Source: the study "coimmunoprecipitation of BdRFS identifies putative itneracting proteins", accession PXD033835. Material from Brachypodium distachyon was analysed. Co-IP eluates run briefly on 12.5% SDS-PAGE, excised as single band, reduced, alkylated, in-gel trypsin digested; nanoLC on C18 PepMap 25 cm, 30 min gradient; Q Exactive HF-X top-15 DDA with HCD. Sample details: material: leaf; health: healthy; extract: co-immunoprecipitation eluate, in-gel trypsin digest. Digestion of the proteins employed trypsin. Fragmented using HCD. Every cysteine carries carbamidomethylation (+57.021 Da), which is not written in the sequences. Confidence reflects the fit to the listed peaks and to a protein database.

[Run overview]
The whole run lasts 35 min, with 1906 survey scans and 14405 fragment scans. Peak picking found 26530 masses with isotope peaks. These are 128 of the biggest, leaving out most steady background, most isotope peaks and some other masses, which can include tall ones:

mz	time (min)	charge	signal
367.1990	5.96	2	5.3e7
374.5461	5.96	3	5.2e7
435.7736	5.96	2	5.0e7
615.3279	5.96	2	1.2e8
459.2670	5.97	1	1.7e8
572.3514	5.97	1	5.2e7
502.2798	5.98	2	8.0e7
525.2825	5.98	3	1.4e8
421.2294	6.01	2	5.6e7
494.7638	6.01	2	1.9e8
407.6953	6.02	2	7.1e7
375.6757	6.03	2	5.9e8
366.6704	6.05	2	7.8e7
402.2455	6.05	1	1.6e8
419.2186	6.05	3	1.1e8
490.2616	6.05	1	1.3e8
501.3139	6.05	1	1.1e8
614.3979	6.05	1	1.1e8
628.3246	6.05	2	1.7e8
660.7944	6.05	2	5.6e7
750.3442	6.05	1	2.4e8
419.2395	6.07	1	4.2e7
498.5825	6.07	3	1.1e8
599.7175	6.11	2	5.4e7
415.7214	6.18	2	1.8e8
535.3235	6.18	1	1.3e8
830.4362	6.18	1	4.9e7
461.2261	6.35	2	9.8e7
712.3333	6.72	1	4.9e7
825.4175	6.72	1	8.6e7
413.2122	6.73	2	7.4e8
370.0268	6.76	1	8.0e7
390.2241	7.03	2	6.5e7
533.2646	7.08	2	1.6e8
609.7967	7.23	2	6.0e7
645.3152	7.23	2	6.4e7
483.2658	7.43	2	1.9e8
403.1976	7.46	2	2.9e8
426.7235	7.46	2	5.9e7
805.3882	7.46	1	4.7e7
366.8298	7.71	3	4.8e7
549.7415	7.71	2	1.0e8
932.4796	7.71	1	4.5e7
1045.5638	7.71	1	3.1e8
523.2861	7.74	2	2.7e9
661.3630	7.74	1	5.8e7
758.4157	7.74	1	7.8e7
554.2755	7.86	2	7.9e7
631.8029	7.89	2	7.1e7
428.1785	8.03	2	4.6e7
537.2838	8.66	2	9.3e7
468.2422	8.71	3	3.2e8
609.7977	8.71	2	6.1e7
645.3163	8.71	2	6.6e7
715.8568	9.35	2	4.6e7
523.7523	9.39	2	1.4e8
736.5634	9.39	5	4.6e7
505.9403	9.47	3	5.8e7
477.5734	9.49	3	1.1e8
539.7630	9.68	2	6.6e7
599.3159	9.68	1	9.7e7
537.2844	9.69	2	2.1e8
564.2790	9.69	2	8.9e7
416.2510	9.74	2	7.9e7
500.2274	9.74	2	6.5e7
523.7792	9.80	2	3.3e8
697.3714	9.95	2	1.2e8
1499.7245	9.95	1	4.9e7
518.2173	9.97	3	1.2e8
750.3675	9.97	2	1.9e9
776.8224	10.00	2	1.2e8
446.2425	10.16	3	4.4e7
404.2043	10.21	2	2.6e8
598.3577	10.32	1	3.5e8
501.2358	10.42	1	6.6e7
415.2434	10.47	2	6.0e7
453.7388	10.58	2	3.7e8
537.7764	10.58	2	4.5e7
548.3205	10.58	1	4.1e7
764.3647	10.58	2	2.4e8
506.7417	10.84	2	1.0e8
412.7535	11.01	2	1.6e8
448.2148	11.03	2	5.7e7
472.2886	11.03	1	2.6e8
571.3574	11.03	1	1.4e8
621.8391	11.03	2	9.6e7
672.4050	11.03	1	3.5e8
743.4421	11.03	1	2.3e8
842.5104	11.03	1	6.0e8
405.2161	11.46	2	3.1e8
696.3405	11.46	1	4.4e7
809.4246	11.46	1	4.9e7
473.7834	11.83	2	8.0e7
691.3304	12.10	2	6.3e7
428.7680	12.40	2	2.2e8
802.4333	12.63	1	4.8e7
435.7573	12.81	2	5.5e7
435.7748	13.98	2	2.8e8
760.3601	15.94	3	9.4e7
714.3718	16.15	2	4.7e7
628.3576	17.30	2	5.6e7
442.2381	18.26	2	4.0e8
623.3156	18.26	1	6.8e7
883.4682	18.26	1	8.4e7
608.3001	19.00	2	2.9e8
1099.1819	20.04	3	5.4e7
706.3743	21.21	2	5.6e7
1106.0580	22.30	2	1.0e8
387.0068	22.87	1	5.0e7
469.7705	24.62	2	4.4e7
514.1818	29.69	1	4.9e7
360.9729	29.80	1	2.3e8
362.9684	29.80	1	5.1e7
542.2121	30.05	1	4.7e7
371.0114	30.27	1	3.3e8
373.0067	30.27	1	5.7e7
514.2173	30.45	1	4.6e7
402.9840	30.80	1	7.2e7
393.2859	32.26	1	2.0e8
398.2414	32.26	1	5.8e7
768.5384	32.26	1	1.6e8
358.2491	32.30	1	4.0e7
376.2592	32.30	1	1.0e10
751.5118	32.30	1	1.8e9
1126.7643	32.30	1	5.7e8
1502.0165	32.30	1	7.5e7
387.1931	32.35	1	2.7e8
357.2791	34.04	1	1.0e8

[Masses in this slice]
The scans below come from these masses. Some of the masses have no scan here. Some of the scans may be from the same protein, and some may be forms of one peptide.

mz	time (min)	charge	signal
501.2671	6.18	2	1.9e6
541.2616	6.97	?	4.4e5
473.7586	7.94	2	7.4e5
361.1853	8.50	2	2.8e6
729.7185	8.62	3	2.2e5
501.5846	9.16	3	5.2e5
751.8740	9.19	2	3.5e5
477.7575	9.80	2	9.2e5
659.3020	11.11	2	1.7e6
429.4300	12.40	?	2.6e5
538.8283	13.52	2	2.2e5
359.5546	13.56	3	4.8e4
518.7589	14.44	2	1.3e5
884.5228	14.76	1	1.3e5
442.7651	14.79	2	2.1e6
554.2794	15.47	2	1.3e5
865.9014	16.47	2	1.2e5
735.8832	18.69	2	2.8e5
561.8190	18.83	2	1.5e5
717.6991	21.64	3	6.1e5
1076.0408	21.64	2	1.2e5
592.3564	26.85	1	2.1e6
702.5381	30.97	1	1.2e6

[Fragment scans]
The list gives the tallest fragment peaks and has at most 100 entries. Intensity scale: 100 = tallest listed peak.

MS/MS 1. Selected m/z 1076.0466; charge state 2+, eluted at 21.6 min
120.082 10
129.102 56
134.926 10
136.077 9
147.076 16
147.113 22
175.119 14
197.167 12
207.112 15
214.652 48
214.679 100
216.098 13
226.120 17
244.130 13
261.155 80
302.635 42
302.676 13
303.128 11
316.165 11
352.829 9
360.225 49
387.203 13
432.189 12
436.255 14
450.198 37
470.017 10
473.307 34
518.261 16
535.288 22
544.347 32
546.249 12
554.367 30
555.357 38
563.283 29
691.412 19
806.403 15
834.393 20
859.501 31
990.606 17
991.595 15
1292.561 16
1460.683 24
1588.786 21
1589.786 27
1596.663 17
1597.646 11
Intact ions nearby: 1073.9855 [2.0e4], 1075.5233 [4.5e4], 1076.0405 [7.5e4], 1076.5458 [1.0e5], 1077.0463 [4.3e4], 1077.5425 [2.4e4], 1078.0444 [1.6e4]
Peak labels: 261.16 = y2 | 129.10 = y1-H2O | 360.23 = y3 | 450.20 = b4 | 473.31 = y4 | 544.35 = y5 | 859.50 = y8 | 563.28 = b5 | 1589.79 = y14 M+1 | 535.29 = a5 | 147.11 = y1 | 1588.79 = y14 | 691.41 = y6 | 1292.56 = b11 | 207.11 = a2 | 806.40 = b7 | 244.13 = y2-NH3 | 216.10 = TN internal | 387.20 = PAFA internal | 432.19 = b4-H2O | 546.25 = b5-NH3 | 316.17 = PAF internal | 303.13 = STN internal | 120.08 = immonium F
What it could be:
#1 FSTNIKDEENNPAFALVNK (prob. 99%)
Protein: PH domain-containing protein (LOC100835762, I1H5X4)

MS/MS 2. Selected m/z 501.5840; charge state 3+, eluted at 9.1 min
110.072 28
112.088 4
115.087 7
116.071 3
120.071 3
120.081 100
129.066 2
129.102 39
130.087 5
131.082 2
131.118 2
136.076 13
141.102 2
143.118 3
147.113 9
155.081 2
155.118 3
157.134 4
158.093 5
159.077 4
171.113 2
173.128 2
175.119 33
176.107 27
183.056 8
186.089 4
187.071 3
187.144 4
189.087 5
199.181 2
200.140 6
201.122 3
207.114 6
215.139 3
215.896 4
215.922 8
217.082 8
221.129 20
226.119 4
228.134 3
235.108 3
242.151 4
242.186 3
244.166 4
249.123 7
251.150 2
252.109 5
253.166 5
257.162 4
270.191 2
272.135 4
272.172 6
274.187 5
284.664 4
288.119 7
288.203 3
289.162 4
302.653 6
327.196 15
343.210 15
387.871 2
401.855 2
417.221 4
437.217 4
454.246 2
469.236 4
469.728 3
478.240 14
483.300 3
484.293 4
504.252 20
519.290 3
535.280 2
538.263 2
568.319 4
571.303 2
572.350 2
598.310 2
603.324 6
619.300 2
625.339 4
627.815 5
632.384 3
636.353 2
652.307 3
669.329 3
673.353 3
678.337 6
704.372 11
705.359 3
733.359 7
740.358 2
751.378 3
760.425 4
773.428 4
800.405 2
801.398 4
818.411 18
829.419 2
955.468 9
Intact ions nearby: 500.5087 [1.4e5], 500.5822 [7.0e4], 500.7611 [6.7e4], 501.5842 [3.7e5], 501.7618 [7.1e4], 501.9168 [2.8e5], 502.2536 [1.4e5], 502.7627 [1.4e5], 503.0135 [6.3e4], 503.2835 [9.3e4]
Peak labels: 120.08 = immonium F | 175.12 = y1 | 110.07 = immonium H | 221.13 = a2 | 504.25 = y5 | 818.41 = y8 | 478.24 = y9(2+) | 704.37 = y7 | 955.47 = y9 | 217.08 = TD internal | 288.12 = TDA internal | 249.12 = b2 | 603.32 = y6 | 678.34 = y13(2+) | 627.82 = y12(2+) | 158.09 = y1-NH3 | 252.11 = HN internal | 189.09 = TD-CO internal | 417.22 = y4 | 272.14 = y3-NH3 | 289.16 = y3 | 159.08 = DA-CO internal | 469.24 = y9-H2O(2+) | 112.09 = immonium R-NH3 | 437.22 = DAIH internal | 801.40 = y8-NH3 | 186.09 = QG internal | 469.73 = y9-NH3(2+) | 187.07 = DA internal | 201.12 = TV internal | 669.33 = y13-H2O(2+) | 619.30 = y12-NH3(2+) | 173.13 = TV-CO internal | 251.15 = IH internal | 800.41 = y8-H2O
What it could be:
#1 FTDAIHNTVSQGGR (prob. 99%)
Protein: Cleavage and polyadenylation specificity factor subunit 3-I (BRADI_1g01140v3, A0A0Q3GLS3)

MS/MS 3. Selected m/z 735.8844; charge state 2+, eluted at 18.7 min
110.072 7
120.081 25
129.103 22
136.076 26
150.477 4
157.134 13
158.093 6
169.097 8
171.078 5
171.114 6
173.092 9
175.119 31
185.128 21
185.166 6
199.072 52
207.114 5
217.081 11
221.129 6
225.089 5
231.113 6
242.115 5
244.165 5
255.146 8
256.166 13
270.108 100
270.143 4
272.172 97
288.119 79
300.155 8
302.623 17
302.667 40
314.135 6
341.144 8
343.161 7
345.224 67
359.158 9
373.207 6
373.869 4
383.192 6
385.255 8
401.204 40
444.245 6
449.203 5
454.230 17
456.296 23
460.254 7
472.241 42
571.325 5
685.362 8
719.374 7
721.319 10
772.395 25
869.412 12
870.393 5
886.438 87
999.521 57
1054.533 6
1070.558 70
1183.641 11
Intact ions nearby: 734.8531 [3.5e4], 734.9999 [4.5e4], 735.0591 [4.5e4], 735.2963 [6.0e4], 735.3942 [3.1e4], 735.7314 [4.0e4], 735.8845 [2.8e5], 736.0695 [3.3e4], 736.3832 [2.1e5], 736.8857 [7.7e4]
Peak labels: 270.11 = b3-H2O | 272.17 = y2 | 886.44 = y8 | 288.12 = b3 | 1070.56 = y10 | 999.52 = y9 | 199.07 = b2-H2O | 472.24 = b5 | 401.20 = b4 | 175.12 = y1 | 772.40 = y7 | 456.30 = y4 | 185.13 = AL internal | 454.23 = b5-H2O | 157.13 = AL-CO internal | 256.17 = ALA internal | 869.41 = y8-NH3 | 1183.64 = y11 | 217.08 = b2 | 173.09 = TA internal | 300.16 = DAI internal | 255.15 = y2-NH3 | 685.36 = y6 | 385.26 = y3 | 373.21 = a4 | 158.09 = y1-NH3 | 383.19 = b4-H2O | 444.25 = a5 | 571.33 = y5
What it could be:
#1 DTALAINSNDAIPR (prob. 99%)
Protein: Uncharacterized protein (LOC100843243, I1H0M4)

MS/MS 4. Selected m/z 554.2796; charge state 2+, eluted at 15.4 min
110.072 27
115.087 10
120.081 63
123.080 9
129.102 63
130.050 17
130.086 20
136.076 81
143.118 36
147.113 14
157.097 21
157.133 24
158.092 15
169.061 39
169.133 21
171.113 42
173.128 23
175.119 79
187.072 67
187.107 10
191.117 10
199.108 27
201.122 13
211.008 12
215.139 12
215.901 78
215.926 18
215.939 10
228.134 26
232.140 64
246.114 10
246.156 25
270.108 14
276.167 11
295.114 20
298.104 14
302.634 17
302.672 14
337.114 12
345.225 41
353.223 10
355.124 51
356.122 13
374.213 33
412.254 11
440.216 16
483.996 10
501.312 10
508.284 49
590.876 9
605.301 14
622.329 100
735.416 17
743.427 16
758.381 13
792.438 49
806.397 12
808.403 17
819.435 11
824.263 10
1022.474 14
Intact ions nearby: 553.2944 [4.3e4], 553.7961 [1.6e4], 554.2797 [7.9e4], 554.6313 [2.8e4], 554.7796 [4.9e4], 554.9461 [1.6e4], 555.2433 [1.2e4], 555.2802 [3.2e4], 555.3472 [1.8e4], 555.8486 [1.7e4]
Peak labels: 622.33 = y5 | 136.08 = immonium Y | 175.12 = y1 | 187.07 = b2 | 232.14 = y2 | 355.12 = b4-H2O | 792.44 = y7 | 508.28 = y4 | 171.11 = GL internal | 345.23 = y3 | 169.06 = b2-H2O | 143.12 = GL-CO internal | 228.13 = LN internal | 735.42 = y6 | 158.09 = y1-NH3 | 605.30 = y5-NH3 | 298.10 = b3-H2O
What it could be:
#1 EGEGLNYLGR (prob. 99%)
Protein: Riboflavin biosynthesis protein PYRR, chloroplastic (LOC100843272, A0A0Q3IFR2)

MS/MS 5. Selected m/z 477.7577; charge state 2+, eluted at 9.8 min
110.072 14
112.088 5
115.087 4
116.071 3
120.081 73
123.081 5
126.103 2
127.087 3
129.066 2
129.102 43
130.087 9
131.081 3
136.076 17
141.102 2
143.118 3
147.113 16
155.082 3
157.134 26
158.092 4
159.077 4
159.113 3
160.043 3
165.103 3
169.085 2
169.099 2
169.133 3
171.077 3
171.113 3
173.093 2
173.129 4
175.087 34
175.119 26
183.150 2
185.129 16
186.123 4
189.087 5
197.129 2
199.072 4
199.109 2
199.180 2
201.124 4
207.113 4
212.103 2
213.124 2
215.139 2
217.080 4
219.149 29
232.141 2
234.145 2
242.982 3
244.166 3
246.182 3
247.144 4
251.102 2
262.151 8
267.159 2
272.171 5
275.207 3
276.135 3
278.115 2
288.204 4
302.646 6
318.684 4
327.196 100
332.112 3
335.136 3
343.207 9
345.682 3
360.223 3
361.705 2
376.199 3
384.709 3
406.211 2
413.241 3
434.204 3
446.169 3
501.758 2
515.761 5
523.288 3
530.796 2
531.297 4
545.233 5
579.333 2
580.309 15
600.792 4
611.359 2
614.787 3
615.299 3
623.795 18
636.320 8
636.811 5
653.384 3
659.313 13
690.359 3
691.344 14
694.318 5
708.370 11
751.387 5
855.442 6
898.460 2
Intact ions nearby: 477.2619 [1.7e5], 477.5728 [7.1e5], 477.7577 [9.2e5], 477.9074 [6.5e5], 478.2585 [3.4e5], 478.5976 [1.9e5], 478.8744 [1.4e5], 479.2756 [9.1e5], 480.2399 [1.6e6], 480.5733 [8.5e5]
Peak labels: 120.08 = immonium F | 129.10 = y1-H2O | 219.15 = a2 | 136.08 = immonium Y | 147.11 = y1 | 580.31 = y5 | 691.34 = y6-NH3 | 708.37 = y6 | 130.09 = y1-NH3 | 262.15 = y4(2+) | 855.44 = y7 | 247.14 = b2 | 360.22 = y3 | 335.14 = GYN internal | 434.20 = GYNV internal | 246.18 = y2 | 523.29 = y4
What it could be:
#1 VFQGYNVK (prob. 99%)
Protein: Protein MEMO1 (LOC100822041, I1I2P0)

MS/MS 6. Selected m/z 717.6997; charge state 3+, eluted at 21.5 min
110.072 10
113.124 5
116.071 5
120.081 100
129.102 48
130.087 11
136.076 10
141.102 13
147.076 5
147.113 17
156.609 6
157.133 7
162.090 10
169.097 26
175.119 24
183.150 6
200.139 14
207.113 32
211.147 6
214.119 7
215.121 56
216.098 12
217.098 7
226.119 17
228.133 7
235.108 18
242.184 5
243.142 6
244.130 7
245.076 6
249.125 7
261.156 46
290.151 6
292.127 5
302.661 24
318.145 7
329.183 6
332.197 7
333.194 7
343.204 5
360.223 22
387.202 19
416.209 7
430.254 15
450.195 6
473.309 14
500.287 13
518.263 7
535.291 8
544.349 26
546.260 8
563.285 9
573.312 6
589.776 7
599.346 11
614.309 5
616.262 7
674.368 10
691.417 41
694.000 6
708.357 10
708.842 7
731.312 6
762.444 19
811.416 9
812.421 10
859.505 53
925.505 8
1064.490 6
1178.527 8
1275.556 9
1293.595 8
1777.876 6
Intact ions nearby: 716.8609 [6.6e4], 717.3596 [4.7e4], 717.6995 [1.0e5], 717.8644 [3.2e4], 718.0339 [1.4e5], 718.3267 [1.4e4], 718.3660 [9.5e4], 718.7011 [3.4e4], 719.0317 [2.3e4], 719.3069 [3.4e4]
The same neutral mass as scan 1, at another charge and at about the same time. The peaks in common include that scan's b5, y1, y2, y3, y4, y5, y6 and y8.
Peak labels: 120.08 = immonium F | 859.51 = y8 | 129.10 = y1-H2O | 261.16 = y2 | 691.42 = y6 | 207.11 = a2 | 169.10 = PA internal | 544.35 = y5 | 360.22 = y3 | 762.44 = y7 | 387.20 = PAFA internal | 235.11 = b2 | 147.11 = y1 | 430.25 = y8(2+) | 200.14 = NI-CO internal | 473.31 = y4 | 500.29 = PAFAL internal | 141.10 = PA-CO internal | 216.10 = TN internal | 130.09 = y1-NH3 | 563.29 = b5 | 1275.56 = b11-NH3 | 1178.53 = b10 | 546.26 = b5-NH3 | 535.29 = a5 | 217.10 = b2-H2O | 214.12 = VN internal | 228.13 = NI internal | 332.20 = FAL internal | 244.13 = y2-NH3 | 589.78 = b10(2+) | 318.15 = b3-H2O | 450.20 = b4 | 1064.49 = b9 | 245.08 = DE internal | 290.15 = AFA internal | 329.18 = TNI internal | 343.20 = y3-NH3 | 242.18 = IK internal
What it could be:
#1 FSTNIKDEENNPAFALVNK (prob. 99%)
Protein: PH domain-containing protein (LOC100835762, I1H5X4)

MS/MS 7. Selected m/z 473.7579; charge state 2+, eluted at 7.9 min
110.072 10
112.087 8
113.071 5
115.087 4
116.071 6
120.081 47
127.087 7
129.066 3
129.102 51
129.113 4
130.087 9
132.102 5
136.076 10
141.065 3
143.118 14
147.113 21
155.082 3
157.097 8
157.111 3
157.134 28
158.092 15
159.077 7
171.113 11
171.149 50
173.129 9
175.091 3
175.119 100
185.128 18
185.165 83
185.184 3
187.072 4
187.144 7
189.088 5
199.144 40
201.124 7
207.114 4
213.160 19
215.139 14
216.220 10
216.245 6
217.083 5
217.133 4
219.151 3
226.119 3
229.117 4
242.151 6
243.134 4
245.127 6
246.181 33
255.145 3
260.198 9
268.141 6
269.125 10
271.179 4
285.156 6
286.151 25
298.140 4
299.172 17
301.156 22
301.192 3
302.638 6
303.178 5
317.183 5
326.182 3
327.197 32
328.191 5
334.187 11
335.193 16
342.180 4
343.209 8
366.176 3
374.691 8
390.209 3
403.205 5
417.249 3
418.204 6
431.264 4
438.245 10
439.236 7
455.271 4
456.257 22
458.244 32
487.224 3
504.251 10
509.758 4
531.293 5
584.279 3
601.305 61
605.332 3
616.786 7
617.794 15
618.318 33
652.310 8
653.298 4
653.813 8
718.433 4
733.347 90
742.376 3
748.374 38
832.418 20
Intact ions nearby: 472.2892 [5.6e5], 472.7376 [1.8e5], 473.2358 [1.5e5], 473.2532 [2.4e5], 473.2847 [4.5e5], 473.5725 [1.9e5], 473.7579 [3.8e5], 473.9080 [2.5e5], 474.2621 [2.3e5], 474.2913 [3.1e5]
Peak labels: 175.12 = y1 | 601.31 = y5 | 171.15 = a2 | 120.08 = immonium F | 199.14 = b2 | 748.37 = y6 | 286.15 = y2-NH3 | 301.16 = y5(2+) | 158.09 = y1-NH3 | 504.25 = y4 | 374.69 = y6(2+) | 112.09 = immonium R-NH3 | 303.18 = y2 | 129.11 = immonium R | 584.28 = y5-NH3 | 366.18 = y6-NH3(2+) | 487.22 = y4-NH3 | 390.21 = y3
What it could be:
#1 VVFPNSQR (prob. 99%)
Protein: Brix domain-containing protein (LOC100841865, I1I1H4)

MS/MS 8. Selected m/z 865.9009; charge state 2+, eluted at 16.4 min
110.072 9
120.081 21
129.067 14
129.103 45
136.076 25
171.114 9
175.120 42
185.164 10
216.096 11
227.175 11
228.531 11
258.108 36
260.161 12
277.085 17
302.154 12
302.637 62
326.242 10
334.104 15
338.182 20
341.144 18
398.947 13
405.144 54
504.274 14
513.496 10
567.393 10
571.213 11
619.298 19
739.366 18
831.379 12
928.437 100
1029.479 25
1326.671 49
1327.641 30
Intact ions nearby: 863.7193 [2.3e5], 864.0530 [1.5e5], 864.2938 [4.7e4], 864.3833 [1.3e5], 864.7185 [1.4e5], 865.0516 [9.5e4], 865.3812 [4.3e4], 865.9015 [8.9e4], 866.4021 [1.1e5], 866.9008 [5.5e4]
Peak labels: 928.44 = y8 | 405.14 = b4 | 1326.67 = y12 | 175.12 = y1 | 258.11 = b3 | 1029.48 = y9 | 619.30 = y5 | 739.37 = b8-CH4SO | 341.14 = b4-CH4SO | 277.09 = EM(+15.99) internal | 334.10 = GEM(+15.99) internal | 129.07 = b2 | 504.27 = y4 | 831.38 = y7 | 571.21 = b6-H2O
What it could be:
#1 AGEM(+15.99)PSLTPPDDESIR (prob. 99%)
Protein: Uncharacterized protein (LOC100843243, I1H0M4)

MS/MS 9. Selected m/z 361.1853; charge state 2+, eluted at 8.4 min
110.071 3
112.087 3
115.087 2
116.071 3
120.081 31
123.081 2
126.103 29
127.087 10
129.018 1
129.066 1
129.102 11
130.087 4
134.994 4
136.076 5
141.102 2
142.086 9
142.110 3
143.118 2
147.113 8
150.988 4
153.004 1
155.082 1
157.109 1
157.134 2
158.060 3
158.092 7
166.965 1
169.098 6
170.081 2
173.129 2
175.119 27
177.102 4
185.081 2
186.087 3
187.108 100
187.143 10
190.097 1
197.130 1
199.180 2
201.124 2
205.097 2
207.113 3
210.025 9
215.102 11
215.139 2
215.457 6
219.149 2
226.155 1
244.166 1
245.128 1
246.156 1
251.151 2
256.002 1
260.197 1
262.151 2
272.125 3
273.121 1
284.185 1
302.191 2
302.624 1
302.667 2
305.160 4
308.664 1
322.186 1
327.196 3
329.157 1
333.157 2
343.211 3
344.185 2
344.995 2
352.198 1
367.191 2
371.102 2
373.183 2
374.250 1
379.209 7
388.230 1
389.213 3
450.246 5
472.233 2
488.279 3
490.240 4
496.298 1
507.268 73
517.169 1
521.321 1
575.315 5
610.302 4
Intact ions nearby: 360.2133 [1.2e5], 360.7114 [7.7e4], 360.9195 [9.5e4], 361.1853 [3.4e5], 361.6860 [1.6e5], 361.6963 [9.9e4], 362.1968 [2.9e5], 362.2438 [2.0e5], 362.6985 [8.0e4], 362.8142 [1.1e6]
Peak labels: 187.11 = a2 | 507.27 = y5 | 120.08 = immonium F | 175.12 = y1 | 215.10 = b2 | 379.21 = y3 | 158.09 = y1-NH3 | 450.25 = y4 | 490.24 = y5-NH3 | 305.16 = y2-NH3 | 177.10 = GF-CO internal | 272.13 = b3 | 112.09 = immonium R-NH3 | 186.09 = GAG internal | 333.16 = GAGF internal | 205.10 = GF internal | 129.07 = GA internal | 322.19 = y2 | 157.11 = y1-H2O
What it could be:
#1 DVGAGFR (prob. 70%)
#2 something unlisted (prob. 30%)
Protein: PH domain-containing protein (LOC100835762, I1H5X4), if the peptide is right

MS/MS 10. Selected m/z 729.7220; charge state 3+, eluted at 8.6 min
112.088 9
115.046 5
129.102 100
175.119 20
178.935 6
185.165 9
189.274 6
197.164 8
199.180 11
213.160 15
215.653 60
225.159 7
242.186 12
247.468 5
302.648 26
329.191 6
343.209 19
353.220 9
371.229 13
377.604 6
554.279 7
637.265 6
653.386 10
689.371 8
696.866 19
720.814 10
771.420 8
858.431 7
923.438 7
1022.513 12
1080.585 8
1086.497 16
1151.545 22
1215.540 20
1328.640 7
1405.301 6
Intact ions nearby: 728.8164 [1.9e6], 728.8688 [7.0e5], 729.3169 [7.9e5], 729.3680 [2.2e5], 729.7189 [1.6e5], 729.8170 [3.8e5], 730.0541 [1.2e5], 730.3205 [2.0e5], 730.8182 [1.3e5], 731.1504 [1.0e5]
Peak labels: no ion series assigned
What it could be: none found

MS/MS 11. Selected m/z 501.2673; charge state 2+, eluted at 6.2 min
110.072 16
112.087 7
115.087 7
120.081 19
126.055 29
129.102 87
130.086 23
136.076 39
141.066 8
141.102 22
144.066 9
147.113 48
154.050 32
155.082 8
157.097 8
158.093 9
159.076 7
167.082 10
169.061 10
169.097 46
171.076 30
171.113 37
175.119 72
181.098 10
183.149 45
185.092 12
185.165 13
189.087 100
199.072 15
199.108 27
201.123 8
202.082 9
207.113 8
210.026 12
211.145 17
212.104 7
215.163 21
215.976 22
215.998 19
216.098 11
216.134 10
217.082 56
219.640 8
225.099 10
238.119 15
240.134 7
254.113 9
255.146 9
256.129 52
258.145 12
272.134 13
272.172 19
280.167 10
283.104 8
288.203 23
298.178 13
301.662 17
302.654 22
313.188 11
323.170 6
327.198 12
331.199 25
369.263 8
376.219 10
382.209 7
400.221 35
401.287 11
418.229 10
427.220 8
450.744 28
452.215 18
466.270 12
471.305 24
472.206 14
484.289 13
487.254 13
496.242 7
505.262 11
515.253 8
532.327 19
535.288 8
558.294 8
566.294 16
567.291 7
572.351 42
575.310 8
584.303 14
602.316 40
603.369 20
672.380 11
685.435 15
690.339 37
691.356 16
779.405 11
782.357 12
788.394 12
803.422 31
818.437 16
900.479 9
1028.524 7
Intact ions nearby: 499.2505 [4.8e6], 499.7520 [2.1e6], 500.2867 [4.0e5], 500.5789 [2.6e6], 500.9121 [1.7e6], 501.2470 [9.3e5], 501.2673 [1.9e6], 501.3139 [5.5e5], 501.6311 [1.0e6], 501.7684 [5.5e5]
Peak labels: 129.10 = y1-H2O | 147.11 = y1 | 690.34 = y6 | 171.11 = a2 | 803.42 = y7 | 450.74 = y8(2+) | 199.11 = b2 | 130.09 = y1-NH3 | 258.15 = y2-NH3 | 181.10 = b2-H2O | 376.22 = y3 | 900.48 = y8 | 558.29 = y5-NH3 | 575.31 = y5 | 427.22 = b4
What it could be:
#1 TPLDQATQK (prob. 99%)
Protein: RRM domain-containing protein (LOC100837962, I1GQE8)

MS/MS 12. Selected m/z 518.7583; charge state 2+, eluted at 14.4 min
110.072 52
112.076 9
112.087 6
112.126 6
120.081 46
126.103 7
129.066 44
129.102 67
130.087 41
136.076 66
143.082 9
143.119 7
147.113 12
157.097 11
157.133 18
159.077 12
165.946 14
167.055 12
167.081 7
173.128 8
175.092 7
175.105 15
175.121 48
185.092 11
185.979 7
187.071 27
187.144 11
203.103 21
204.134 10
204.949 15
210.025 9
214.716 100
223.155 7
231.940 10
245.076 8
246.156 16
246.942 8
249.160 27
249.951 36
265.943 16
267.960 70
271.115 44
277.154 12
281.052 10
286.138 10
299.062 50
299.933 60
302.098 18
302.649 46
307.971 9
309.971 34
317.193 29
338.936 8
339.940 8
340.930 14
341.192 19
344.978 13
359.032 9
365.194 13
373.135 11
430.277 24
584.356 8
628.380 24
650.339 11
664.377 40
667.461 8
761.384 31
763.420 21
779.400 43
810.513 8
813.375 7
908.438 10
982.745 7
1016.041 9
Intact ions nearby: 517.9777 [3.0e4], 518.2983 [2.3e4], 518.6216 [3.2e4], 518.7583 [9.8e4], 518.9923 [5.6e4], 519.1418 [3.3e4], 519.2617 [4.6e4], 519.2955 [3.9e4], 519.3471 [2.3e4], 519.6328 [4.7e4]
Peak labels: 175.12 = y1 | 120.08 = immonium F | 129.07 = b2 | 779.40 = y7 | 664.38 = y6 | 761.38 = y7-H2O | 317.19 = y3 | 430.28 = y4 | 302.10 = GED internal | 246.16 = y2 | 373.14 = b4 | 908.44 = y8 | 112.09 = immonium R-NH3
What it could be:
#1 AGEDFSLAAR (prob. 99%)
Protein: Ricin B lectin domain-containing protein (BRADI_1g17460v3, A0A0Q3JRC0)

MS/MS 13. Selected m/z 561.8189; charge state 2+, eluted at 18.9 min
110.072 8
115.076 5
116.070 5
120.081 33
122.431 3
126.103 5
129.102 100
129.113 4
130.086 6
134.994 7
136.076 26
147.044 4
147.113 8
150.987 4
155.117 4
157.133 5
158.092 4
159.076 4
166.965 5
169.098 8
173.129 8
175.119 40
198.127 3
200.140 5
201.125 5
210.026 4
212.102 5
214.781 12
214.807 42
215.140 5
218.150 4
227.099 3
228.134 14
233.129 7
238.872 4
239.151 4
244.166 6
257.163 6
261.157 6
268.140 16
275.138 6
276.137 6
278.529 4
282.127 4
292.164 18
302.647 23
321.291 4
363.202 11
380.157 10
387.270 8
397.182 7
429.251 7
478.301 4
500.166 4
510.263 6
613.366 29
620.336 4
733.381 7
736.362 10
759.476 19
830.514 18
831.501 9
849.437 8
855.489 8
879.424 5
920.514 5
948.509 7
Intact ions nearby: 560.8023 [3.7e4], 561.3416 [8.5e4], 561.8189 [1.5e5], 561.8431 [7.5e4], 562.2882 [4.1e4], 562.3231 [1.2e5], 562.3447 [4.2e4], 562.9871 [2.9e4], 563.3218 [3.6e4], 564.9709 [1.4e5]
Peak labels: 175.12 = y1 | 613.37 = y5 | 268.14 = b2 | 380.16 = b3-NH3 | 736.36 = b6 | 387.27 = y3 | 849.44 = b7 | 855.49 = y7 | 948.51 = b8 | 397.18 = b3 | 257.16 = y2-NH3 | 510.26 = b4 | 920.51 = a8 | 158.09 = y1-NH3 | 129.11 = immonium R
What it could be:
#1 (-17.03)-QRELPELVR (prob. 99%)
Protein: Riboflavin biosynthesis protein PYRR, chloroplastic (LOC100843272, A0A0Q3IFR2)

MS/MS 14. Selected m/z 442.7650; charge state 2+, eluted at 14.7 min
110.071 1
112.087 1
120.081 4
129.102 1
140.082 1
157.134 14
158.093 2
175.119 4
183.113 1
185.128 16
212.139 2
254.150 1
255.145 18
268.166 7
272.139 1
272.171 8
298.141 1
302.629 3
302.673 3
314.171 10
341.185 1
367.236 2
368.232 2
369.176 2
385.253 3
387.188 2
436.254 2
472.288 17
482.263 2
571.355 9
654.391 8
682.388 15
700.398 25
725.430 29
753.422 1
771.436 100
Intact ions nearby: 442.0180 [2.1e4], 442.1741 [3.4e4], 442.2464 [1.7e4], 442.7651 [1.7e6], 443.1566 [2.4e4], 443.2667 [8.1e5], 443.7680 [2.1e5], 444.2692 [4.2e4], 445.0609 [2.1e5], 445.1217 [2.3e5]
Peak labels: 771.44 = y7 | 700.40 = y6 | 185.13 = b2 | 682.39 = y6-H2O | 157.13 = a2 | 175.12 = y1 | 385.25 = y3 | 368.23 = y3-NH3 | 482.26 = b5-H2O | 387.19 = ASQ(+0.98)V internal | 158.09 = y1-NH3 | 753.42 = y7-H2O | 254.15 = b3-H2O | 112.09 = immonium R-NH3
What it could be:
#1 IASQ(+0.98)VPIR (prob. 85%)
#2 IAQ(+0.98)SVPIR (prob. 10%)
These differ by one swap of neighbours.
Protein: Rab3 GTPase-activating protein catalytic subunit (LOC100825139, A0A0Q3HHC1)

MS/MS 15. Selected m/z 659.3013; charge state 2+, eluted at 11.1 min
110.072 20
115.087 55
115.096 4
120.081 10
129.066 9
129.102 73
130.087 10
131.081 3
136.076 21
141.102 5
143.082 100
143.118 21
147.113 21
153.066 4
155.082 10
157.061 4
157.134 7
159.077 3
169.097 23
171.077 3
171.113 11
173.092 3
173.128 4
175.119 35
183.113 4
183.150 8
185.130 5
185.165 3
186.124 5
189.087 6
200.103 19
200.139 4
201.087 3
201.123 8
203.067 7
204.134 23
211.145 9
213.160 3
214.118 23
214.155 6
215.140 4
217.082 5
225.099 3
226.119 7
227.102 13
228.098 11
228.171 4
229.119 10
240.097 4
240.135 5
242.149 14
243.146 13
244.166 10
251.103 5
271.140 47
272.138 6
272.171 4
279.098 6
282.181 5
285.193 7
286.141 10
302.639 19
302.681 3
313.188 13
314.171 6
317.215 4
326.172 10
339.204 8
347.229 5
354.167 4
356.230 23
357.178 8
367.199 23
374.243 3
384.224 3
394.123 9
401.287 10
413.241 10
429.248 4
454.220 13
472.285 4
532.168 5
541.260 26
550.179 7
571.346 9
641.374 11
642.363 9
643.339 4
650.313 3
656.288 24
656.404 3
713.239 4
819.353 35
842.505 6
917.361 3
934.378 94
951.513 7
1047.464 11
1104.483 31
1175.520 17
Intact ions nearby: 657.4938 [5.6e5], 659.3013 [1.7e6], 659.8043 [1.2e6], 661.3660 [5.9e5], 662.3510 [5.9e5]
Peak labels: 143.08 = b2 | 934.38 = y8 | 129.10 = y1-H2O | 115.09 = a2 | 271.14 = b4 | 819.35 = y7 | 1104.48 = y10 | 541.26 = y5 | 656.29 = y6 | 204.13 = y2 | 214.12 = b3 | 356.23 = a5 | 367.20 = y3 | 136.08 = immonium Y | 147.11 = y1 | 143.12 = GI-CO internal | 200.10 = AAG internal | 1175.52 = y11 | 242.15 = AGI internal | 313.19 = AAGI internal | 243.15 = a4 | 1047.46 = y9 | 171.11 = GI internal | 130.09 = y1-NH3 | 286.14 = GID internal | 229.12 = ID internal | 129.07 = AG internal | 394.12 = DYD internal | 201.12 = ID-CO internal | 357.18 = AGID internal | 203.07 = DS internal | 279.10 = DY internal | 251.10 = SY internal | 186.12 = a3 | 384.22 = b5
What it could be:
#1 AAAGIDYDSSYGK (prob. 99%)
Protein: Uncharacterized protein (LOC100843243, I1H0M4)

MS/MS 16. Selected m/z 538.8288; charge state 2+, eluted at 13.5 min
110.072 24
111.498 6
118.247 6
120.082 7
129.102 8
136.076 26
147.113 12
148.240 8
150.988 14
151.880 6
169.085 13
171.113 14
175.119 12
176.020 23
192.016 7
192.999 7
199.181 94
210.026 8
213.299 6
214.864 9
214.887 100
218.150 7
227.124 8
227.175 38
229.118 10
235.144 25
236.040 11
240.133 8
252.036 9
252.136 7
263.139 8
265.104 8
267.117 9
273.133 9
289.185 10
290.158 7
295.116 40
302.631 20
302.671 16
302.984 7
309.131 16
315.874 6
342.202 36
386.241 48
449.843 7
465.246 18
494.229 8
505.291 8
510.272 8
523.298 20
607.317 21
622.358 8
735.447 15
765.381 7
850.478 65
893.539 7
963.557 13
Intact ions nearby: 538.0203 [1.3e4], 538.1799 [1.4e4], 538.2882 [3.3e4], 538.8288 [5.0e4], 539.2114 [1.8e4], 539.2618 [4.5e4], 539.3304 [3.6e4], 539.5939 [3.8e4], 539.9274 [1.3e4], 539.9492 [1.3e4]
Peak labels: 199.18 = a2 | 850.48 = y8 | 386.24 = y4 | 227.18 = b2 | 342.20 = b3 | 110.07 = immonium H | 523.30 = y5 | 465.25 = DIVH internal | 735.45 = y7 | 963.56 = y9 | 147.11 = y1 | 289.19 = y3 | 229.12 = LD internal | 622.36 = y6 | 240.13 = PAA internal | 129.10 = y1-H2O | 218.15 = y2
What it could be:
#1 ILDIVHPAAK (prob. 99%)
Protein: T-complex protein 1 subunit eta (LOC100831054, I1HXE7)

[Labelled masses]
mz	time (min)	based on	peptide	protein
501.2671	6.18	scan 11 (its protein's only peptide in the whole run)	TPLDQATQK	RRM domain-containing protein (I1GQE8) (rests on one peptide)
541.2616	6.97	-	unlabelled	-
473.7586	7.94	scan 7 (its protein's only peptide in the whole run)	VVFPNSQR	Brix domain-containing protein (I1I1H4) (rests on one peptide)
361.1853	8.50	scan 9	DVGAGFR (uncertain)	PH domain-containing protein (I1H5X4), if the peptide is right
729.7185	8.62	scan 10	unlabelled	-
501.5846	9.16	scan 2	FTDAIHNTVSQGGR	Cleavage and polyadenylation specificity factor subunit 3-I (A0A0Q3GLS3)
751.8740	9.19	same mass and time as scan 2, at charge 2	FTDAIHNTVSQGGR	Cleavage and polyadenylation specificity factor subunit 3-I (A0A0Q3GLS3)
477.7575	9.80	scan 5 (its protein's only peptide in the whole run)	VFQGYNVK	Protein MEMO1 (I1I2P0) (rests on one peptide)
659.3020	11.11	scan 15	AAAGIDYDSSYGK	Uncharacterized protein (I1H0M4)
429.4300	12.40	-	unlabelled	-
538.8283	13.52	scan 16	ILDIVHPAAK	T-complex protein 1 subunit eta (I1HXE7)
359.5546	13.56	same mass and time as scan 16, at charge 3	ILDIVHPAAK	T-complex protein 1 subunit eta (I1HXE7)
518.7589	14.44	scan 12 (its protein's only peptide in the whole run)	AGEDFSLAAR	Ricin B lectin domain-containing protein (A0A0Q3JRC0) (rests on one peptide)
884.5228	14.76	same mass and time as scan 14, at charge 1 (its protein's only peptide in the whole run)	IASQ(+0.98)VPIR	Rab3 GTPase-activating protein catalytic subunit (A0A0Q3HHC1) (rests on one peptide)
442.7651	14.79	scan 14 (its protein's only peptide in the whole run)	IASQ(+0.98)VPIR	Rab3 GTPase-activating protein catalytic subunit (A0A0Q3HHC1) (rests on one peptide)
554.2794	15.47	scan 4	EGEGLNYLGR	Riboflavin biosynthesis protein PYRR, chloroplastic (A0A0Q3IFR2)
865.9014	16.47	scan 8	AGEM(+15.99)PSLTPPDDESIR	Uncharacterized protein (I1H0M4)
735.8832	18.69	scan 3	DTALAINSNDAIPR	Uncharacterized protein (I1H0M4)
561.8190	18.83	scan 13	(-17.03)-QRELPELVR	Riboflavin biosynthesis protein PYRR, chloroplastic (A0A0Q3IFR2)
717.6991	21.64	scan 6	FSTNIKDEENNPAFALVNK	PH domain-containing protein (I1H5X4)
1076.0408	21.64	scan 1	FSTNIKDEENNPAFALVNK	PH domain-containing protein (I1H5X4)
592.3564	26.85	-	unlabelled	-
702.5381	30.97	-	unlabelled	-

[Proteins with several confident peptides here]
- Scans 3, 8 and 15: 3 peptides of Uncharacterized protein (LOC100843243, I1H0M4). These scans cover residues 97-110, 126-138 and 213-228 of its 488 residues.
- Scans 4 and 13: 2 peptides of Riboflavin biosynthesis protein PYRR, chloroplastic (LOC100843272, A0A0Q3IFR2). These scans cover residues 527-535 and 587-596 of its 619 residues.